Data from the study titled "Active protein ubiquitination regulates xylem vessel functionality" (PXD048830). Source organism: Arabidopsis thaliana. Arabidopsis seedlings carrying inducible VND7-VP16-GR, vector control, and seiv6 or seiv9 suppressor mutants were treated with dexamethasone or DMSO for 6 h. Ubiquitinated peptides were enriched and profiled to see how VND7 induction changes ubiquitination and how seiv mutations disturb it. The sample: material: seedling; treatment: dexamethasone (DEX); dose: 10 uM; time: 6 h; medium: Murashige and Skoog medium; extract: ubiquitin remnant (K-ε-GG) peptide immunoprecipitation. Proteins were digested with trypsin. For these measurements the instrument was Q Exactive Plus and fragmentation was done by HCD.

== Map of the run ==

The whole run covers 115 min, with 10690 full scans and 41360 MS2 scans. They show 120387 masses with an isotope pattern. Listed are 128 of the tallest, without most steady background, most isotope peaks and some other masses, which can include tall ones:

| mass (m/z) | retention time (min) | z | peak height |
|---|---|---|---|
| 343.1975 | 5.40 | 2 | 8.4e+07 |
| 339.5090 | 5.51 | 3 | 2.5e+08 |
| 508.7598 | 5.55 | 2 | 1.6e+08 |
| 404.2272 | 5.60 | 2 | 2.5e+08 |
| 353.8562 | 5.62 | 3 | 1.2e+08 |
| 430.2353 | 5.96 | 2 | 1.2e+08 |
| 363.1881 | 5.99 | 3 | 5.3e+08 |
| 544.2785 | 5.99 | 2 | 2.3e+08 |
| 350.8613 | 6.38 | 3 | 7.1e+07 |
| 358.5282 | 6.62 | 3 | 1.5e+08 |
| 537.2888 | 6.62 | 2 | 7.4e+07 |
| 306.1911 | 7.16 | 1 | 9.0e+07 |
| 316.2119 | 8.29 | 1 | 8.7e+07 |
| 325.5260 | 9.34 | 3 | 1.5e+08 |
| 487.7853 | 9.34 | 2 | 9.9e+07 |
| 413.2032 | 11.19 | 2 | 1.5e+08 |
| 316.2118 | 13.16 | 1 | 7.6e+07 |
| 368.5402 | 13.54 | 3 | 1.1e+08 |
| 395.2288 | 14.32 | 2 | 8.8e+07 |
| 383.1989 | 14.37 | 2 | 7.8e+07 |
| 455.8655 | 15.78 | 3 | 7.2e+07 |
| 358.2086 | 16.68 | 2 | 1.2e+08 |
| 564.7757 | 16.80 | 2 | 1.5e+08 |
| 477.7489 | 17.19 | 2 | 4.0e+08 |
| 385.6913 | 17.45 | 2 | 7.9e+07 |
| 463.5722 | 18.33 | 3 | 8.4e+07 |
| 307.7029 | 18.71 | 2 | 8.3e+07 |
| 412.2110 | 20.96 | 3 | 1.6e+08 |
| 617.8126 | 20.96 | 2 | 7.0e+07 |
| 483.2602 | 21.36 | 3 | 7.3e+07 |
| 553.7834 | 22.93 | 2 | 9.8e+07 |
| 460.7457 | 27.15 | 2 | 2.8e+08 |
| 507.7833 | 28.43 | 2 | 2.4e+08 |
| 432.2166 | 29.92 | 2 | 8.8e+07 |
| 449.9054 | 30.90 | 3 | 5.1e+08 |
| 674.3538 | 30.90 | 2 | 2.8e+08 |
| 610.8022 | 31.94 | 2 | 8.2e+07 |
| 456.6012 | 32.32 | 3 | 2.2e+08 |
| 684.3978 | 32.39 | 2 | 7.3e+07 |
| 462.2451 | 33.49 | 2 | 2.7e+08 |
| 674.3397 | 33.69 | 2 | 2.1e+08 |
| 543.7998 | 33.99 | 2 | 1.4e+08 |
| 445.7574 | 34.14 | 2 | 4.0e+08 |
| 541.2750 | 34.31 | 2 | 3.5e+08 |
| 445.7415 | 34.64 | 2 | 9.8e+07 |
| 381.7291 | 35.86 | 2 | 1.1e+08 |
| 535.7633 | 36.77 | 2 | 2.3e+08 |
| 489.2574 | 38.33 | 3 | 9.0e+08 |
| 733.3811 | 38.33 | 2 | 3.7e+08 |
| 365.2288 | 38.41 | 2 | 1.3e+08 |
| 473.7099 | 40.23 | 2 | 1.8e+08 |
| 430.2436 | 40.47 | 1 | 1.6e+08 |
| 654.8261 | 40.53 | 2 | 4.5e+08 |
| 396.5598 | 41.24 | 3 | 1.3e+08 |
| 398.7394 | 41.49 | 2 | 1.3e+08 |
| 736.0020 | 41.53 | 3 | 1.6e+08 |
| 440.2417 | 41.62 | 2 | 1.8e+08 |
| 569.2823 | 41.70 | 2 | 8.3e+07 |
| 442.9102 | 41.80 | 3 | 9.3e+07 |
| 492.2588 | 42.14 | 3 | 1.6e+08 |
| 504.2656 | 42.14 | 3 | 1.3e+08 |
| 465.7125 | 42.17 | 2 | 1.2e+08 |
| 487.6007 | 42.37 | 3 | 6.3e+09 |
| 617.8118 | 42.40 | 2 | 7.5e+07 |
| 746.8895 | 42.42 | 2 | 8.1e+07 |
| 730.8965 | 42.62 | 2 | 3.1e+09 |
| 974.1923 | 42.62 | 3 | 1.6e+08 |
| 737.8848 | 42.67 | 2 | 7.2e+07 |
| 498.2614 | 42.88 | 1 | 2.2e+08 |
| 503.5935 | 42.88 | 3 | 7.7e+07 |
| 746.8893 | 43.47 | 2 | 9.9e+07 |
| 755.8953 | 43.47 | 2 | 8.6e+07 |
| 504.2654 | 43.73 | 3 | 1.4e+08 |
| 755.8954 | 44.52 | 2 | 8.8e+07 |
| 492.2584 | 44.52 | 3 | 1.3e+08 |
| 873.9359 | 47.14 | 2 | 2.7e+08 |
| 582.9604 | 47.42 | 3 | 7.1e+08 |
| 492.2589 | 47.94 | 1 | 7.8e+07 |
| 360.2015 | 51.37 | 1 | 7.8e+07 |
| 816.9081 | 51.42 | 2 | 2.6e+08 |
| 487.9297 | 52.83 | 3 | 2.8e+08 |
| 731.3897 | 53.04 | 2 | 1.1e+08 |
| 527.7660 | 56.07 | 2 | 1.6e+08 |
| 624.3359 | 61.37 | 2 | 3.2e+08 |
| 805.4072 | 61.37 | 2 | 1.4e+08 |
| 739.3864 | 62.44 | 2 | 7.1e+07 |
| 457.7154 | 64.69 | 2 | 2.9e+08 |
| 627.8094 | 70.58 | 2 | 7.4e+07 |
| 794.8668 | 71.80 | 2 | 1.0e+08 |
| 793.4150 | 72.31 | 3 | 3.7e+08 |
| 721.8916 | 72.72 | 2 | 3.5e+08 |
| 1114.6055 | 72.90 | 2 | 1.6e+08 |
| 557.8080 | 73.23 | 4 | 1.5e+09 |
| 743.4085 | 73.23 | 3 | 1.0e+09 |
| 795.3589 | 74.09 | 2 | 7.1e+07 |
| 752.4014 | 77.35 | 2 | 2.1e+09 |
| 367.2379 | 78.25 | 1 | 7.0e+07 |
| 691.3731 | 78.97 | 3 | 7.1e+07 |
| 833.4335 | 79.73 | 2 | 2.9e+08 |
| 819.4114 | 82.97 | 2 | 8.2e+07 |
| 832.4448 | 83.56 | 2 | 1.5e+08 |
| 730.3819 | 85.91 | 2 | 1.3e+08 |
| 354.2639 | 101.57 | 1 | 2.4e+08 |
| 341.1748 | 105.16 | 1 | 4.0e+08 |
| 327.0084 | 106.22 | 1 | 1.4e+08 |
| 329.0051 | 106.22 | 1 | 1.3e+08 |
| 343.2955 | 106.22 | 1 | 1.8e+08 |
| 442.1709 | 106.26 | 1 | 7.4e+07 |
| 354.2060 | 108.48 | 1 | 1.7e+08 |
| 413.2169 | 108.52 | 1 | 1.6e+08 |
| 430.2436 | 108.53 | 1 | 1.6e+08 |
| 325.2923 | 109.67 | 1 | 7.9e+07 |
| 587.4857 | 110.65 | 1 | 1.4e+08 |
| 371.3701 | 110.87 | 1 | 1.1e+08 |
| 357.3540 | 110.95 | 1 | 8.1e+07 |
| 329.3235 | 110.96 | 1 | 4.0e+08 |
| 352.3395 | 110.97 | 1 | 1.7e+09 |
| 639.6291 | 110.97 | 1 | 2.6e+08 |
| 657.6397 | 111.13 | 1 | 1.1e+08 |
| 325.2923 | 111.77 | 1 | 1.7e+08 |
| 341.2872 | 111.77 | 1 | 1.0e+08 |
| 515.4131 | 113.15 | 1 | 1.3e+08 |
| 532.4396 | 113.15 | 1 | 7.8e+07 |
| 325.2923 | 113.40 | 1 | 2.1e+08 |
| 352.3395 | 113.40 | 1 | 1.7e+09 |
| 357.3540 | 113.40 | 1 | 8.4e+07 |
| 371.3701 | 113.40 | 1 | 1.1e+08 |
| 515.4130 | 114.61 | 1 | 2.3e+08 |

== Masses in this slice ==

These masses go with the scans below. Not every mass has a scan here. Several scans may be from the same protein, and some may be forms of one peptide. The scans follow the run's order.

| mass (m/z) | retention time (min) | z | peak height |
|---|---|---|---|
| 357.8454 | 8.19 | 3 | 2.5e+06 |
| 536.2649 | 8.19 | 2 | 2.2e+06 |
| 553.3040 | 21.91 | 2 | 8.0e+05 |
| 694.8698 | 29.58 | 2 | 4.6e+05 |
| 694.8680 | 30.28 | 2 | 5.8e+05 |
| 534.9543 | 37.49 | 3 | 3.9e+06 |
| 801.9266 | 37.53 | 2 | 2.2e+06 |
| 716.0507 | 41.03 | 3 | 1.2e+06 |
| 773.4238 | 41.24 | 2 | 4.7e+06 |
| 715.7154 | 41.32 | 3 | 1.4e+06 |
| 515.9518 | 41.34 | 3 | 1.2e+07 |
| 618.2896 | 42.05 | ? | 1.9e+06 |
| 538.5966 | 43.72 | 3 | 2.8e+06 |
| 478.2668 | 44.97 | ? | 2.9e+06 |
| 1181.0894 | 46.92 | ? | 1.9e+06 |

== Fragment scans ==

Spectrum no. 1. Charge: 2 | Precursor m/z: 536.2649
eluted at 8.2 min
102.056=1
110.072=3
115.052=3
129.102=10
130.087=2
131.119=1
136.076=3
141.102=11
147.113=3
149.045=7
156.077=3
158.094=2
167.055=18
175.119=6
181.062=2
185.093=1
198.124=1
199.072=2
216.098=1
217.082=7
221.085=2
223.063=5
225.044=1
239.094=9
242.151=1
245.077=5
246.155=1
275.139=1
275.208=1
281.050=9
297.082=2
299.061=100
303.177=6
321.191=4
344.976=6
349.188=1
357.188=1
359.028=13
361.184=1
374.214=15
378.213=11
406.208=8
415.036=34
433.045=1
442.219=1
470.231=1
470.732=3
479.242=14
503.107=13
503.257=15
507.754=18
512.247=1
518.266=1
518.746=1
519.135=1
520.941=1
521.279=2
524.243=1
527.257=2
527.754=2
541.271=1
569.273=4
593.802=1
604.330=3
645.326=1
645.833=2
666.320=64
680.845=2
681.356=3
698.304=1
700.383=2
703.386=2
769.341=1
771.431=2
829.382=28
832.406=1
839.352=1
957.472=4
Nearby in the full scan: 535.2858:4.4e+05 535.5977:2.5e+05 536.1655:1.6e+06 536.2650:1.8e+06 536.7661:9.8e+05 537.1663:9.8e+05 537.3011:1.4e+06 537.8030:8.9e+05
Assigned peaks:
102.056: imm(E)
136.076: imm(Y)
158.094: y1-17
175.119: y1
246.155: y2
303.177: y3
357.188: y4-17
374.214: y4
378.213: a2
406.208: b2
503.257: y5
527.257: p-18^2
527.754: p-17^2
541.271: a3
569.273: b3
666.320: y6
829.382: y7
Assignment: K(gg)YYEAGAR
Posterior probability: 99%
Protein: Fructose-bisphosphate aldolase 8, cytosolic (FBA8, Q9LF98) (or a close relative)

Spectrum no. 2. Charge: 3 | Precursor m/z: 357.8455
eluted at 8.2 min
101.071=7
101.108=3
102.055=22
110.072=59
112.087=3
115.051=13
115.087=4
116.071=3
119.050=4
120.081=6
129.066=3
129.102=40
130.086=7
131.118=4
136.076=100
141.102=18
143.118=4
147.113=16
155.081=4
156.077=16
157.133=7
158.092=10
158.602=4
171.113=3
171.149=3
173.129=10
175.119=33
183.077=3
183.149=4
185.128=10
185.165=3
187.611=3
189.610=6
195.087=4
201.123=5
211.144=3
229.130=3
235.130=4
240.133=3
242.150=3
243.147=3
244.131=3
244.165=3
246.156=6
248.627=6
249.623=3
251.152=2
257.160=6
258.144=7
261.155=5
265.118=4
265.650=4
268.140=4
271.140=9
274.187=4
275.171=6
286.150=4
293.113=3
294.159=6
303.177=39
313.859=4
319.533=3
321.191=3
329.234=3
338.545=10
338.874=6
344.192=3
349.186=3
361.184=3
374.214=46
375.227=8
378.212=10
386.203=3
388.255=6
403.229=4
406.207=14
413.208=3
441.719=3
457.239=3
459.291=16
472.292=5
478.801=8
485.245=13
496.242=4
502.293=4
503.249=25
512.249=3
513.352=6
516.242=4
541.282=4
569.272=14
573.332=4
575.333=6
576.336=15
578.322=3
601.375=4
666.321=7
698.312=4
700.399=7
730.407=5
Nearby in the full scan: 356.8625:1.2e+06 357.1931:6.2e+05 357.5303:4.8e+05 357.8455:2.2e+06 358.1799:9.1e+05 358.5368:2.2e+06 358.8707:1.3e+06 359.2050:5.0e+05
Same neutral mass as scan 1, in a different charge state and at about the same time. Shared peaks include that scan's b2, b3, y1, y2, y3, y4 and y6.
Assigned peaks:
102.055: imm(E)
112.087: imm(R-17)
136.076: imm(Y)
158.092: y1-17
175.119: y1
187.611: y4^2
229.130: y2-17
246.156: y2
286.150: y3-17
303.177: y3
374.214: y4
378.212: a2
406.207: b2
485.245: y5-18
541.282: a3
569.272: b3
666.321: y6
698.312: b4
Assignment: K(gg)YYEAGAR
Posterior probability: 99%
Protein: Fructose-bisphosphate aldolase 8, cytosolic (FBA8, Q9LF98) (or a close relative)

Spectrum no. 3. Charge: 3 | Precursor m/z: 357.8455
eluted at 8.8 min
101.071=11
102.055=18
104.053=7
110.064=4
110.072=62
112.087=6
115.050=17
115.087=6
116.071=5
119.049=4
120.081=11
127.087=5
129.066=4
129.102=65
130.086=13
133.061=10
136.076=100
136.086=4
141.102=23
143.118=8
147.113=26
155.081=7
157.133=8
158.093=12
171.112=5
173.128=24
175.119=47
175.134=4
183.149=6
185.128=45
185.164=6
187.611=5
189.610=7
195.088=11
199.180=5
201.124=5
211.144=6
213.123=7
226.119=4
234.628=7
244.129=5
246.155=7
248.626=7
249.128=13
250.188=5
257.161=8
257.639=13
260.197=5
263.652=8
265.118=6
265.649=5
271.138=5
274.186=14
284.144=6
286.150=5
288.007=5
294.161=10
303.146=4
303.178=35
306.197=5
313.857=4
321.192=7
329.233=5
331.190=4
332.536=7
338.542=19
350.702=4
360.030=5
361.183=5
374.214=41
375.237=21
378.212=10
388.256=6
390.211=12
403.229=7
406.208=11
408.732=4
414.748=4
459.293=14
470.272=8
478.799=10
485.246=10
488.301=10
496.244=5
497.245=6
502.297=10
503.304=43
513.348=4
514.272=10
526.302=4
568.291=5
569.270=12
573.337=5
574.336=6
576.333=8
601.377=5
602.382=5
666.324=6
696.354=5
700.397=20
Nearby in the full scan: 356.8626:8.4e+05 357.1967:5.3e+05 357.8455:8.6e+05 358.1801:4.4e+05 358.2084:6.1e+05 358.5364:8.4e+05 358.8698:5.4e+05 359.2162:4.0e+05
The same precursor as scan 2. Shared peaks include that scan's b2, b3, y1, y2, y3, y4, y4^2 and y6.
Assigned peaks:
102.055: imm(E)
112.087: imm(R-17)
136.076: imm(Y)
158.093: y1-17
175.119: y1
187.611: y4^2
246.155: y2
286.150: y3-17
303.178: y3
374.214: y4
378.212: a2
406.208: b2
485.246: y5-18
569.270: b3
666.324: y6
Assignment: K(gg)YYEAGAR
Posterior probability: 99%
Protein: Fructose-bisphosphate aldolase 8, cytosolic (FBA8, Q9LF98) (or a close relative)

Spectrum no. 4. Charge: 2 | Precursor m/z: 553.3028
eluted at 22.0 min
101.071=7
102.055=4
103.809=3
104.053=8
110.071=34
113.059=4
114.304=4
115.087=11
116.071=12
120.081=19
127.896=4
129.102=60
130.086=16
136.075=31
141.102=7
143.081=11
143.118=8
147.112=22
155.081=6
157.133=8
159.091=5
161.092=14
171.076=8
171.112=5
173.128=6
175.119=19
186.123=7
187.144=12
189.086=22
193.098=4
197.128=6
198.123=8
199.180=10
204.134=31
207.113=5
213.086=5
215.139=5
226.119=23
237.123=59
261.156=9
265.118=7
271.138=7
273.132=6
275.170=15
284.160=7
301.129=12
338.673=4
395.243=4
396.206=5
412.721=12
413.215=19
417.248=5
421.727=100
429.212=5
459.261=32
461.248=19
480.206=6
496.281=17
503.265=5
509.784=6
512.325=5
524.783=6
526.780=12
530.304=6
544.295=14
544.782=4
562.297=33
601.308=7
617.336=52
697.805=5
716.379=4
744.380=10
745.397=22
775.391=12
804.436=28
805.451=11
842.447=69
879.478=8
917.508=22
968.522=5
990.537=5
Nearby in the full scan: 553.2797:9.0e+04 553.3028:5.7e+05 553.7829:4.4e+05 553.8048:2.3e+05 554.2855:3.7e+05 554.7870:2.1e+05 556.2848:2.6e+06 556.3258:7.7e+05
Assigned peaks:
129.102: y1-18
130.086: y1-17
147.112: y1
159.091: imm(W)
161.092: a2
171.076: b2-18
186.123: y2-18
189.086: b2
204.134: y2
275.170: y3
284.160: b3-18
459.261: y7^2
461.248: y4
509.784: y8^2
544.295: p-18^2
544.782: p-17^2
562.297: y5
601.308: K(gg)TWA internal
804.436: y6
917.508: y7
Assignment: STLK(gg)TWAGK
Posterior probability: 99%
Protein: Fructose-bisphosphate aldolase 8, cytosolic (FBA8, Q9LF98)

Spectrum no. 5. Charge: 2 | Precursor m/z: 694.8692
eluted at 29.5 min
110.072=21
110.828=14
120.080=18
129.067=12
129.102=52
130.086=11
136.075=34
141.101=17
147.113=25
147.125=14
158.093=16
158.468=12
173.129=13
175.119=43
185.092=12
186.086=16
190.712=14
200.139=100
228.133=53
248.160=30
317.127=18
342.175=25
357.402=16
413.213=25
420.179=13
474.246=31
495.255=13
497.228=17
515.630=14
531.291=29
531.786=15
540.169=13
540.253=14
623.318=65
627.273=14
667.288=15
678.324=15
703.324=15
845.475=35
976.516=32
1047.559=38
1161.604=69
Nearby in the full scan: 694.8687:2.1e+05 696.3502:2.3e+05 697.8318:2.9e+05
Assigned peaks:
129.102: y1-18
130.086: y1-17
147.113: y1
158.093: NA-28 internal
186.086: NA internal
200.139: a2
228.133: b2
248.160: y2
317.127: NAM internal
342.175: b3
413.213: b4
845.475: y6
976.516: y7
1047.559: y8
1161.604: y9
Assignment: NLNAMNQLK(gg)TK
Posterior probability: 99%
Protein: Fructose-bisphosphate aldolase 8, cytosolic (FBA8, Q9LF98) (or a close relative)

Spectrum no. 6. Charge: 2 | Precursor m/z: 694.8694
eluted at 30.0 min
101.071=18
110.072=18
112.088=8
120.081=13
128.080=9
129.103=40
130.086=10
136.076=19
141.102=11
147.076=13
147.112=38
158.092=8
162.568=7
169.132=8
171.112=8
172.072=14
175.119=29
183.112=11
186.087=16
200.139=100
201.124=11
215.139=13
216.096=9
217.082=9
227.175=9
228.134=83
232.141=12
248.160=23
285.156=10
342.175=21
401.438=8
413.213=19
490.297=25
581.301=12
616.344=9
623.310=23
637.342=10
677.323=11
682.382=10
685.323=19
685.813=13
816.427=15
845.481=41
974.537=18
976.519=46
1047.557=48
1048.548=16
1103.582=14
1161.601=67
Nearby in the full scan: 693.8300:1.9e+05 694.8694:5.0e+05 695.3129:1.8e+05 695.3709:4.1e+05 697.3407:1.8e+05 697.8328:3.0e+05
The same precursor as scan 5. Shared peaks include scan 5's b3, b4, y1, y2, y6, y7, y8 and y9.
Assigned peaks:
101.071: imm(Q)
129.103: y1-18
130.086: y1-17
147.112: y1
158.092: NA-28 internal
186.087: NA internal
200.139: a2
228.134: b2
248.160: y2
342.175: b3
413.213: b4
490.297: y3
581.301: y9^2
845.481: y6
976.519: y7
1047.557: y8
1161.601: y9
Assignment: NLNAMNQLK(gg)TK
Posterior probability: 99%
Protein: Fructose-bisphosphate aldolase 8, cytosolic (FBA8, Q9LF98) (or a close relative)

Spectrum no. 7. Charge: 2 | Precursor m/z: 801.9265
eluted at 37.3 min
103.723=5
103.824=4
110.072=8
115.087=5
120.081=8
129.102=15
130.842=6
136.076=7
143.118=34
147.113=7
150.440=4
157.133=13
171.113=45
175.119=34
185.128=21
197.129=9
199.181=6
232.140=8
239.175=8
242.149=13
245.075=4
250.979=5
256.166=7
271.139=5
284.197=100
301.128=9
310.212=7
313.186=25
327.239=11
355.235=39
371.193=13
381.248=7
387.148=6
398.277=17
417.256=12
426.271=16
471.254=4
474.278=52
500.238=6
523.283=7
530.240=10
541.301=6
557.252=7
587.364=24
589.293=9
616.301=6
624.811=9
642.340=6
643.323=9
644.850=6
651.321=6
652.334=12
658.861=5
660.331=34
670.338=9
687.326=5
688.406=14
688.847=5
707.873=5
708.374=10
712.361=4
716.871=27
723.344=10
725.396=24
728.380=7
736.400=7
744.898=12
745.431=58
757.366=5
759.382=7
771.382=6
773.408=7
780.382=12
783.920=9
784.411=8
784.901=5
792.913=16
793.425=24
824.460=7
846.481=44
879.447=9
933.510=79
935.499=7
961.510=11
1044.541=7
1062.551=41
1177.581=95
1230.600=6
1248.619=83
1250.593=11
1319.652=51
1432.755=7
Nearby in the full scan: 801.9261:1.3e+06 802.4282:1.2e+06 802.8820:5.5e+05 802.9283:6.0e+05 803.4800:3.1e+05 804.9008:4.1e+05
Assigned peaks:
143.118: a2
157.133: LA-28 internal
171.113: b2
175.119: y1
185.128: LA internal
245.075: DE internal
256.166: LAA internal
284.197: b3
327.239: a4
355.235: b4
371.193: LAAD internal
387.148: AADE internal
398.277: a5
417.256: y2
426.271: b5
474.278: y3
523.283: b6-18
541.301: b6
587.364: y4
589.293: y10^2
616.301: y11-17^2
624.811: y11^2
642.340: a7
651.321: y12-18^2
652.334: b7-18
660.331: y12^2
670.338: b7
688.406: y5
707.873: y13-18^2
716.871: y13^2
745.431: y6
757.366: b8
773.408: y14^2
792.913: p-18^2
846.481: y7
933.510: y8
1044.541: y9-18
1062.551: y9
1177.581: y10
1230.600: y11-18
1248.619: y11
1319.652: y12
1432.755: y13
Assignment: GILAADESTGTIGK(gg)R
Posterior probability: 99%
Protein: Fructose-bisphosphate aldolase 8, cytosolic (FBA8, Q9LF98) (or a close relative)

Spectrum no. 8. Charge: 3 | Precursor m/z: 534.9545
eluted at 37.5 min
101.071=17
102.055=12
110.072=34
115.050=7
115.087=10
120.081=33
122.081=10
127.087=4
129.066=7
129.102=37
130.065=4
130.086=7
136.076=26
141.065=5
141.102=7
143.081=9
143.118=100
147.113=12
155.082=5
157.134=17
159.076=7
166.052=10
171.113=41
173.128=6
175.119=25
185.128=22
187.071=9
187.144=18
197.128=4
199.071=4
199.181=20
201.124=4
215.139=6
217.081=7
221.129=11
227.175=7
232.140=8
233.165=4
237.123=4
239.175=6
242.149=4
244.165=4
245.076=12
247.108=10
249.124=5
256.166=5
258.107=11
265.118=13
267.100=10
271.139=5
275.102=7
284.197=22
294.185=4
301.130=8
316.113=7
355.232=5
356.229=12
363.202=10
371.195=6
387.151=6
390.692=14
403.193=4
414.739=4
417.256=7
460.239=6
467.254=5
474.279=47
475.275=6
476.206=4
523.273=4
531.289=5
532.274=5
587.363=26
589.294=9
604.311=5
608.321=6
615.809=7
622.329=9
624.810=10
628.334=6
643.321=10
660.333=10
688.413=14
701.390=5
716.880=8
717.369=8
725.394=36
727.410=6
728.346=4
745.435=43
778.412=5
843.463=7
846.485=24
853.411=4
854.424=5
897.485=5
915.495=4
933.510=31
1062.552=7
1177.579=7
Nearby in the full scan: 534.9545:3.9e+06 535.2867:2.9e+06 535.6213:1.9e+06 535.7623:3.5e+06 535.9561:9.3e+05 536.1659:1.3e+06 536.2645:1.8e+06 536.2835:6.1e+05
Same neutral mass as scan 7, at another charge and at about the same time. Shared peaks include that scan's y7, y8, y9, y10, y10^2, y11^2, y12^2 and y13^2.
Assigned peaks:
102.055: imm(E)
143.118: a2
171.113: b2
175.119: y1
256.166: LAA internal
258.107: AAD internal
284.197: b3
294.185: y4^2
316.113: ADE internal
355.232: b4
371.195: LAAD internal
387.151: AADE internal
414.739: y7-18^2
417.256: y2
467.254: y8^2
474.279: y3
523.273: y9-17^2
587.363: y4
589.294: y10^2
615.809: y11-18^2
624.810: y11^2
660.333: y12^2
688.413: y5
716.880: y13^2
745.435: y6
846.485: y7
915.495: y8-18
933.510: y8
1062.552: y9
1177.579: y10
Assignment: GILAADESTGTIGK(gg)R
Posterior probability: 99%
Protein: Fructose-bisphosphate aldolase 8, cytosolic (FBA8, Q9LF98) (or a close relative)

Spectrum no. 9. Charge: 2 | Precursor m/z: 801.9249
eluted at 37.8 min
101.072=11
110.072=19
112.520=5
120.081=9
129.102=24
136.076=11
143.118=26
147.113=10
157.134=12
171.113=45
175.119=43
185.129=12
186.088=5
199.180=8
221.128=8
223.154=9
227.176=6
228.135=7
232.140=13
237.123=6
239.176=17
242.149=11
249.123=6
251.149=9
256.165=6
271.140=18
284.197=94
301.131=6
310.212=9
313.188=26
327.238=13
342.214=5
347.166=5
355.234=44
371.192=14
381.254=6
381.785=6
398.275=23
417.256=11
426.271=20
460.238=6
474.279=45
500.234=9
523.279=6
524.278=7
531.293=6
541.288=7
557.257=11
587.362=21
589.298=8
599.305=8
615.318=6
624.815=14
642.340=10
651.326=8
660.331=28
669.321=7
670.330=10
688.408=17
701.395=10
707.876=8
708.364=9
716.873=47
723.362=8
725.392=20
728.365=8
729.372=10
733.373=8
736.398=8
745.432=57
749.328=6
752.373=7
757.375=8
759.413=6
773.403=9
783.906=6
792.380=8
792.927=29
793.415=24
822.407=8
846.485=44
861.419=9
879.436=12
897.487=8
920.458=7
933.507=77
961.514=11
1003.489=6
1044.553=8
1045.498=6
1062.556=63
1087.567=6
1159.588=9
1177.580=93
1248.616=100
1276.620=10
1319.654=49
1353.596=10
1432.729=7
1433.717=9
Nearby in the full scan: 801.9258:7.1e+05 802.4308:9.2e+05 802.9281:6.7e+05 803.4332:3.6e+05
Same precursor as scan 7. The peaks in common include that scan's y10, y10^2, y11, y11^2, y12, y12^2, y13 and y13^2.
Assigned peaks:
143.118: a2
157.134: LA-28 internal
171.113: b2
175.119: y1
185.129: LA internal
199.180: IL-28 internal
227.176: IL internal
256.165: LAA internal
284.197: b3
327.238: a4
355.234: b4
371.192: LAAD internal
398.275: a5
417.256: y2
426.271: b5
474.279: y3
587.362: y4
589.298: y10^2
624.815: y11^2
651.326: y12-18^2
660.331: y12^2
688.408: y5
707.876: y13-18^2
708.364: y13-17^2
716.873: y13^2
729.372: a8
745.432: y6
757.375: b8
792.927: p-18^2
793.415: p-17^2
846.485: y7
933.507: y8
1044.553: y9-18
1062.556: y9
1177.580: y10
1248.616: y11
1319.654: y12
1432.729: y13
Assignment: GILAADESTGTIGK(gg)R
Posterior probability: 99%
Protein: Fructose-bisphosphate aldolase 8, cytosolic (FBA8, Q9LF98) (or a close relative)

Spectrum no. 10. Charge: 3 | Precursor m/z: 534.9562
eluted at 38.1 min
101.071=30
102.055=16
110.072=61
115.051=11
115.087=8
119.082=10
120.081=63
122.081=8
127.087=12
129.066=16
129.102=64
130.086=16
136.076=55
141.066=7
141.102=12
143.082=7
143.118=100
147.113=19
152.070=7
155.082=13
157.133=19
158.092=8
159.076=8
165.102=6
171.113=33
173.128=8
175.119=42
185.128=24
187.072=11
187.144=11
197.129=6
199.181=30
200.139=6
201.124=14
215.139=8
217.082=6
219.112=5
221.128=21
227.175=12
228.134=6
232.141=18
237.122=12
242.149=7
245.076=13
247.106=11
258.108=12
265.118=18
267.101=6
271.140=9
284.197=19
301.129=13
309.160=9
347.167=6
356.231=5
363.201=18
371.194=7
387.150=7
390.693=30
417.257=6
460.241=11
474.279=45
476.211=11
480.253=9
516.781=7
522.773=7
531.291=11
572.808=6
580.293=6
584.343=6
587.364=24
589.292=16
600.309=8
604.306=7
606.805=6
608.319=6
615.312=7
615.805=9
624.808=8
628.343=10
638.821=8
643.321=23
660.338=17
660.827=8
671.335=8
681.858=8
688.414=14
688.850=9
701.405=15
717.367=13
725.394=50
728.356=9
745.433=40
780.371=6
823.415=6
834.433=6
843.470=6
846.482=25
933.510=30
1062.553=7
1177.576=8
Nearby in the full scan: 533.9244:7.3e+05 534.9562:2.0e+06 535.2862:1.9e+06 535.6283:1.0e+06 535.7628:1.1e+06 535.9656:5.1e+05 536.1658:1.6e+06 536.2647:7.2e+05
The same precursor as scan 8. The peaks in common include that scan's y6, y7, y8, y9, y10, y10^2, y11^2 and y12^2.
Assigned peaks:
102.055: imm(E)
143.118: a2
158.092: y1-17
171.113: b2
175.119: y1
258.108: AAD internal
284.197: b3
371.194: LAAD internal
387.150: AADE internal
417.257: y2
474.279: y3
522.773: y9-18^2
580.293: y10-18^2
587.364: y4
589.292: y10^2
615.805: y11-18^2
624.808: y11^2
660.338: y12^2
688.414: y5
745.433: y6
846.482: y7
933.510: y8
1062.553: y9
1177.576: y10
Assignment: GILAADESTGTIGK(gg)R
Posterior probability: 90%
Protein: Fructose-bisphosphate aldolase 8, cytosolic (FBA8, Q9LF98) (or a close relative)

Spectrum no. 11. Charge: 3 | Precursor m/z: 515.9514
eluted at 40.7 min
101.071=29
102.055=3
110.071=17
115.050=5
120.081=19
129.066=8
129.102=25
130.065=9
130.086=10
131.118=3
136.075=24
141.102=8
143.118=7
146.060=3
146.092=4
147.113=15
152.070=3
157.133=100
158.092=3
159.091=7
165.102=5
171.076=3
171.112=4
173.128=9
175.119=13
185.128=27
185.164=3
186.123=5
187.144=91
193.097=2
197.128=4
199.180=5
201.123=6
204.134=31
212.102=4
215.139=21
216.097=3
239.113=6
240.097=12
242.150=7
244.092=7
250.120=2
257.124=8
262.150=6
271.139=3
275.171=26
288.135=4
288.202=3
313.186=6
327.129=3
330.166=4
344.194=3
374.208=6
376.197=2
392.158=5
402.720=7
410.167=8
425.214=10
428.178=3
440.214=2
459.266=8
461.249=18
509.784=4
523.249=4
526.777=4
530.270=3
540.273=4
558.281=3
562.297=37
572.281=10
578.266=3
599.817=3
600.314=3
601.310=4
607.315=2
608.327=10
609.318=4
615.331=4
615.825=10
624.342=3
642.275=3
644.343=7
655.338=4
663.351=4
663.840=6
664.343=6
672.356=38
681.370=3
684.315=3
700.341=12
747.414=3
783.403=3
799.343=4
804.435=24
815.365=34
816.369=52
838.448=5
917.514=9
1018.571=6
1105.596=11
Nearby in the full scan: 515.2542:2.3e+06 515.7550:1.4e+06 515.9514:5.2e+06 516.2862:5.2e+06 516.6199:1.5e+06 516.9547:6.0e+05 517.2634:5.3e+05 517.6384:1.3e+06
Compared with scan 4, the neutral mass is about 440.24 Da heavier. Recurring here: that scan's y2, y3, y4, y5, y6, y7, y7^2 and y8^2.
Assigned peaks:
101.071: imm(Q)
129.102: y1-18
130.086: y1-17
147.113: y1
157.133: a2
159.091: imm(W)
185.128: b2
186.123: y2-18
204.134: y2
275.171: y3
313.186: b3
402.720: y6^2
459.266: y7^2
461.249: y4
509.784: y8^2
530.270: K(gg)TW internal
562.297: y5
601.310: K(gg)TWA internal
608.327: y10-18^2
663.351: b11-17^2
672.356: y11-18^2
804.435: y6
917.514: y7
1018.571: y8
1105.596: y9
Assignment: ALQQSTLK(gg)TWAGK
Posterior probability: 99%
Protein: Fructose-bisphosphate aldolase 8, cytosolic (FBA8, Q9LF98)

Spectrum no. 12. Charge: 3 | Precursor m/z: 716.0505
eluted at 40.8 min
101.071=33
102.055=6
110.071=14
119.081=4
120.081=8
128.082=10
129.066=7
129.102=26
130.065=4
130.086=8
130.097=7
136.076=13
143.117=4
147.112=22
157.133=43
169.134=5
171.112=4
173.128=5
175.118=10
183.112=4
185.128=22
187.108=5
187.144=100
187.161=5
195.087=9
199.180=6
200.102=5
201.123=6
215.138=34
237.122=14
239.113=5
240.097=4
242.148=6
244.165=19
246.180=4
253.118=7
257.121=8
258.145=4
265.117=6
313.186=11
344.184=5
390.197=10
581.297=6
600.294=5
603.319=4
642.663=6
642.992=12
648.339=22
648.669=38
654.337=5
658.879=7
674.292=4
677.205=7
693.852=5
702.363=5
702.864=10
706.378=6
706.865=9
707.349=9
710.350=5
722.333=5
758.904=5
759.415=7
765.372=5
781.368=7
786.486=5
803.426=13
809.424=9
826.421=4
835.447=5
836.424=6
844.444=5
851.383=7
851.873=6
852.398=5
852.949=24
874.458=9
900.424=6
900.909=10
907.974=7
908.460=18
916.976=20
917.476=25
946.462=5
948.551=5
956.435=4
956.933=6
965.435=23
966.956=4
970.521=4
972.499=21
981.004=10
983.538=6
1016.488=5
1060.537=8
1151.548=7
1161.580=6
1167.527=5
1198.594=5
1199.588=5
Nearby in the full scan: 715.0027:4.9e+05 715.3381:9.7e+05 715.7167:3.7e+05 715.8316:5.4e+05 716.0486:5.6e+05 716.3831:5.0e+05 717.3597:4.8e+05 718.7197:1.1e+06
Assigned peaks:
101.071: imm(Q)
102.055: imm(E)
129.102: y1-18
130.086: y1-17
147.112: y1
157.133: a2
185.128: b2
246.180: y2
313.186: b3
581.297: y10^2
600.294: y5-18
654.337: y16^3
693.852: y11-17^2
702.363: y11^2
702.864: y11^2 iso1
758.904: y12^2
803.426: y7
809.424: y13^2
852.949: y14^2
874.458: y8
907.974: y15-18^2
908.460: y15-17^2
916.976: y15^2
917.476: y15^2 iso1
972.499: y16-17^2
981.004: y16^2
1060.537: y9
1161.580: y10
Assignment: ALQQSTLK(gg)TWAGKEENVK as its M+1 isotope
Posterior probability: 99%
Protein: Fructose-bisphosphate aldolase 8, cytosolic (FBA8, Q9LF98)

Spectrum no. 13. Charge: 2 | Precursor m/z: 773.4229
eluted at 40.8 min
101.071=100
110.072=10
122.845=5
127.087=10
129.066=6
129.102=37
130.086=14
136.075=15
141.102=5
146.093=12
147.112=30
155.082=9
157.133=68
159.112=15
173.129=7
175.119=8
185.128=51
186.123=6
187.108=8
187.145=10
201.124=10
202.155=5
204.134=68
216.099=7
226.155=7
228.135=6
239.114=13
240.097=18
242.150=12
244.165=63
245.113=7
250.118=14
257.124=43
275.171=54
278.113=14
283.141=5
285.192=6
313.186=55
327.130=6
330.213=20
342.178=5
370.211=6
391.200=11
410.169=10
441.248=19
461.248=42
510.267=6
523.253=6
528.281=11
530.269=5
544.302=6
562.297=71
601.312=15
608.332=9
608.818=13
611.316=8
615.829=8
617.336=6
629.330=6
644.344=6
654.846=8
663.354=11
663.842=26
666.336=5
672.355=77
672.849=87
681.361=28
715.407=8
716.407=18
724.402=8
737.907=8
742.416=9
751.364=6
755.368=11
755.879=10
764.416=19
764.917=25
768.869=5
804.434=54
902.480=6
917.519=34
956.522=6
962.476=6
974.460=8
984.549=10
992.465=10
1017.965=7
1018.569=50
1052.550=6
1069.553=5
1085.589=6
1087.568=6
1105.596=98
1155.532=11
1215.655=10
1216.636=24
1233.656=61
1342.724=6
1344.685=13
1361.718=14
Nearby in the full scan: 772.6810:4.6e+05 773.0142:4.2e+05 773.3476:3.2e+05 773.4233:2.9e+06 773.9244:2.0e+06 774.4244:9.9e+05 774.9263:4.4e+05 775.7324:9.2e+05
Same neutral mass as scan 11, in a different charge state and at about the same time. Recurring here: scan 11's y2, y3, y4, y5, y6, y7, y8 and y9.
Assigned peaks:
101.071: imm(Q)
129.066: AG internal
129.102: y1-18
130.086: y1-17
147.112: y1
157.133: a2
185.128: b2
186.123: y2-18
187.108: y2-17
204.134: y2
216.099: QS internal
242.150: LQ internal
257.124: QQ internal
275.171: y3
285.192: a3
313.186: b3
441.248: b4
461.248: y4
510.267: b5-18
528.281: b5
530.269: K(gg)TW internal
544.302: y9-18^2
562.297: y5
601.312: K(gg)TWA internal
608.332: y10-18^2
608.818: y10-17^2
611.316: b6-18
617.336: y10^2
629.330: b6
663.354: b11-17^2
672.355: y11-18^2
672.849: y11-17^2
681.361: y11^2
724.402: b7-18
737.907: y12^2
742.416: b7
764.416: p-18^2
764.917: p-17^2
804.434: y6
917.519: y7
984.549: b8
1018.569: y8
1085.589: b9
1105.596: y9
1215.655: y10-18
1216.636: y10-17
1233.656: y10
1342.724: b11
1344.685: y11-17
1361.718: y11
Assignment: ALQQSTLK(gg)TWAGK
Posterior probability: 99%
Protein: Fructose-bisphosphate aldolase 8, cytosolic (FBA8, Q9LF98)

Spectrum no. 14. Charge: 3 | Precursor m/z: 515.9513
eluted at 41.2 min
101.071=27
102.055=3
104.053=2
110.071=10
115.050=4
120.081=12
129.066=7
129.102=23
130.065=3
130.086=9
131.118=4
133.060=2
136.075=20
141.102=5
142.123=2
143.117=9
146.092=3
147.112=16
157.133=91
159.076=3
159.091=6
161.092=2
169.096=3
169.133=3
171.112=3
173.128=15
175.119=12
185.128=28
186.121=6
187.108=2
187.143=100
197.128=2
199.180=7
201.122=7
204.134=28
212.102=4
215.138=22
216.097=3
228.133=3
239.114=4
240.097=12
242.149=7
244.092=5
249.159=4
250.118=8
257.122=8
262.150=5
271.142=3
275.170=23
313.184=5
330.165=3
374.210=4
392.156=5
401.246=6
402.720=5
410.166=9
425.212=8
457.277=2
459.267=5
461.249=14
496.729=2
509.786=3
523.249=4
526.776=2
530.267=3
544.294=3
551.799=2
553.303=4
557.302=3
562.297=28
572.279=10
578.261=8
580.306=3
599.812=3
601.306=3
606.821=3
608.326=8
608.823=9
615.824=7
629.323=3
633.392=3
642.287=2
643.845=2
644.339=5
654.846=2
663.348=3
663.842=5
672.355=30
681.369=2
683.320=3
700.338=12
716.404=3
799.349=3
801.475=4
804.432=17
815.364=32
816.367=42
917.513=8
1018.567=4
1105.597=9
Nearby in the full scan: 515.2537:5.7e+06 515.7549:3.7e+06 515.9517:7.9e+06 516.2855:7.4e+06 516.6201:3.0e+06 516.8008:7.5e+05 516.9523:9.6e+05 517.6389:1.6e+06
The same precursor as scan 11. Shared peaks include scan 11's y5, y6, y6^2, y7, y7^2, y8, y8^2 and y9.
Assigned peaks:
101.071: imm(Q)
129.102: y1-18
130.086: y1-17
147.112: y1
157.133: a2
159.091: imm(W)
185.128: b2
187.108: y2-17
204.134: y2
275.170: y3
313.184: b3
402.720: y6^2
457.277: TLK(gg) internal
459.267: y7^2
461.249: y4
509.786: y8^2
530.267: K(gg)TW internal
553.303: y9^2
562.297: y5
601.306: K(gg)TWA internal
608.326: y10-18^2
608.823: y10-17^2
629.323: b6
663.348: b11-17^2
672.355: y11-18^2
804.432: y6
917.513: y7
1018.567: y8
1105.597: y9
Assignment: ALQQSTLK(gg)TWAGK
Posterior probability: 99%
Protein: Fructose-bisphosphate aldolase 8, cytosolic (FBA8, Q9LF98)

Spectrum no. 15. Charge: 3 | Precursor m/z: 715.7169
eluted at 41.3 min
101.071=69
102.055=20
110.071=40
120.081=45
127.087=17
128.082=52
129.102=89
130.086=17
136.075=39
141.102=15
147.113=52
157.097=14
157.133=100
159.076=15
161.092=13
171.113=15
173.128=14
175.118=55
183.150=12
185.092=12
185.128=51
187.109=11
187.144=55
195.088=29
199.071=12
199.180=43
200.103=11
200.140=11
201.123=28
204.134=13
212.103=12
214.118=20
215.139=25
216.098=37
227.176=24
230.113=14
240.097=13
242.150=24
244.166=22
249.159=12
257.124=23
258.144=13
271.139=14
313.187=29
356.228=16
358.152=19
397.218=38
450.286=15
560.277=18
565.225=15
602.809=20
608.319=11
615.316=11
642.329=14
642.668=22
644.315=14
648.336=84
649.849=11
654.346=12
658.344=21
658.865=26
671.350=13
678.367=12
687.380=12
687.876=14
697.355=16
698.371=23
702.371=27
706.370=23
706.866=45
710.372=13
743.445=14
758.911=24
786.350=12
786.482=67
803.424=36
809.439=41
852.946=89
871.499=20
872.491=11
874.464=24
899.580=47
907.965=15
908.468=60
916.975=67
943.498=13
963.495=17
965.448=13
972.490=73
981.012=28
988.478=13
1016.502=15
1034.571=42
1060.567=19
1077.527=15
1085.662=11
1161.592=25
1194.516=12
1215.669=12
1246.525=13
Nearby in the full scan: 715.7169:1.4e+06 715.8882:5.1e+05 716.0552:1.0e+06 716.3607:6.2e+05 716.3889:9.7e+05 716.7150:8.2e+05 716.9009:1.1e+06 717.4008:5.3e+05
Compared with scan 11, this peptide measures about 599.30 Da heavier. The peaks in common include scan 11's b2, b3 and y1. Shifted by that mass, divided by the ion's charge: scan 11's y2 to 803.424 (y7 here), y3 to 874.464 (y8 here), y5 to 1161.592 (y10 here), y6^2 to 702.371 (y11^2 here), y7^2 to 758.911 (y12^2 here).
Assigned peaks:
101.071: imm(Q)
102.055: imm(E)
129.102: y1-18
130.086: y1-17
147.113: y1
157.133: a2
185.128: b2
313.187: b3
654.346: y16^3
702.371: y11^2
758.911: y12^2
803.424: y7
809.439: y13^2
852.946: y14^2
874.464: y8
907.965: y15-18^2
908.468: y15-17^2
916.975: y15^2
972.490: y16-17^2
981.012: y16^2
1161.592: y10
Assignment: ALQQSTLK(gg)TWAGKEENVK
Posterior probability: 99%
Protein: Fructose-bisphosphate aldolase 8, cytosolic (FBA8, Q9LF98)

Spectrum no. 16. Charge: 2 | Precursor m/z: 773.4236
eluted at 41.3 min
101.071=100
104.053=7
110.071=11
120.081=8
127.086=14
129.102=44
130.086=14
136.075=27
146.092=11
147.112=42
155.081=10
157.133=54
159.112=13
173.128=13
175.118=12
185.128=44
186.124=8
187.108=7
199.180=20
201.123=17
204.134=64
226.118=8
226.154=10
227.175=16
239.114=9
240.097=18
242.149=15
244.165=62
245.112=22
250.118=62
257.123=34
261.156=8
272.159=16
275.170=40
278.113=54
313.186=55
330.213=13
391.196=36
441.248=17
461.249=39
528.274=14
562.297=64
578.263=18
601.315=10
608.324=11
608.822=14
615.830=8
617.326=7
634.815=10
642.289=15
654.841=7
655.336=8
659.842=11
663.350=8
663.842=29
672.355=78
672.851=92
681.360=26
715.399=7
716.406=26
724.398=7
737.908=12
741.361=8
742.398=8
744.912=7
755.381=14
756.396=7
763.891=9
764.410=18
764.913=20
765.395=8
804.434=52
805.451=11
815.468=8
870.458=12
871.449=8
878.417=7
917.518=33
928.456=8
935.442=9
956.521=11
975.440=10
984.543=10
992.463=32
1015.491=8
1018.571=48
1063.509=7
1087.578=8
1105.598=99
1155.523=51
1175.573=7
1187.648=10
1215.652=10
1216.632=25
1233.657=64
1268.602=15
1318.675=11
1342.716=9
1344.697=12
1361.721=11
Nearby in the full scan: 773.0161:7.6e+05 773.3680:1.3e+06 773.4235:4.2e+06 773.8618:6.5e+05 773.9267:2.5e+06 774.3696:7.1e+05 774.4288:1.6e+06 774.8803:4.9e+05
Same neutral mass as scan 11, in a different charge state. The peaks in common include that scan's y2, y3, y4, y5, y6, y7, y8 and y9.
Assigned peaks:
101.071: imm(Q)
129.102: y1-18
130.086: y1-17
147.112: y1
157.133: a2
185.128: b2
186.124: y2-18
187.108: y2-17
204.134: y2
242.149: LQ internal
257.123: QQ internal
275.170: y3
313.186: b3
441.248: b4
461.249: y4
528.274: b5
562.297: y5
608.324: y10-18^2
608.822: y10-17^2
617.326: y10^2
663.350: b11-17^2
672.355: y11-18^2
672.851: y11-17^2
681.360: y11^2
724.398: b7-18
737.908: y12^2
764.410: p-18^2
764.913: p-17^2
804.434: y6
917.518: y7
984.543: b8
1018.571: y8
1087.578: y9-18
1105.598: y9
1215.652: y10-18
1216.632: y10-17
1233.657: y10
1342.716: b11
1344.697: y11-17
1361.721: y11
Assignment: ALQQSTLK(gg)TWAGK
Posterior probability: 99%
Protein: Fructose-bisphosphate aldolase 8, cytosolic (FBA8, Q9LF98)

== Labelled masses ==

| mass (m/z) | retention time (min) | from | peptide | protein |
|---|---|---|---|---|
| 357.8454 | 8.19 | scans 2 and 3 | K(gg)YYEAGAR | FBA8 (or a close relative) |
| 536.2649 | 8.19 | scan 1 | K(gg)YYEAGAR | FBA8 (or a close relative) |
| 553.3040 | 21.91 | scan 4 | STLK(gg)TWAGK | FBA8 |
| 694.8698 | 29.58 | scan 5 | NLNAMNQLK(gg)TK | FBA8 (or a close relative) |
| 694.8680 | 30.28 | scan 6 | NLNAMNQLK(gg)TK | FBA8 (or a close relative) |
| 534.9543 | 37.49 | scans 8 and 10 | GILAADESTGTIGK(gg)R | FBA8 (or a close relative) |
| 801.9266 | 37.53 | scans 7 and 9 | GILAADESTGTIGK(gg)R | FBA8 (or a close relative) |
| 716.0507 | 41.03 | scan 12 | ALQQSTLK(gg)TWAGKEENVK as its M+1 isotope | FBA8 |
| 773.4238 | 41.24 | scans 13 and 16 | ALQQSTLK(gg)TWAGK | FBA8 |
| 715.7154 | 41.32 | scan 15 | ALQQSTLK(gg)TWAGKEENVK | FBA8 |
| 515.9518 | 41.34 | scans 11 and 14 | ALQQSTLK(gg)TWAGK | FBA8 |
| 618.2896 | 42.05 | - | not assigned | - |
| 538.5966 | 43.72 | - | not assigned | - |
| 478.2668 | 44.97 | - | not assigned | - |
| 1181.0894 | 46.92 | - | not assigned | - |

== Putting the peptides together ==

- Scans 1, 2, 3, 4, 5, 6, 7, 8, 9, 10, 11, 12, 13, 14, 15 and 16: 6 peptides of Fructose-bisphosphate aldolase 8, cytosolic (FBA8, Q9LF98). These scans cover residues 25-39, 132-139, 277-287 and 299-316 of its 358 residues. 3 of the peptides could also come from a close relative.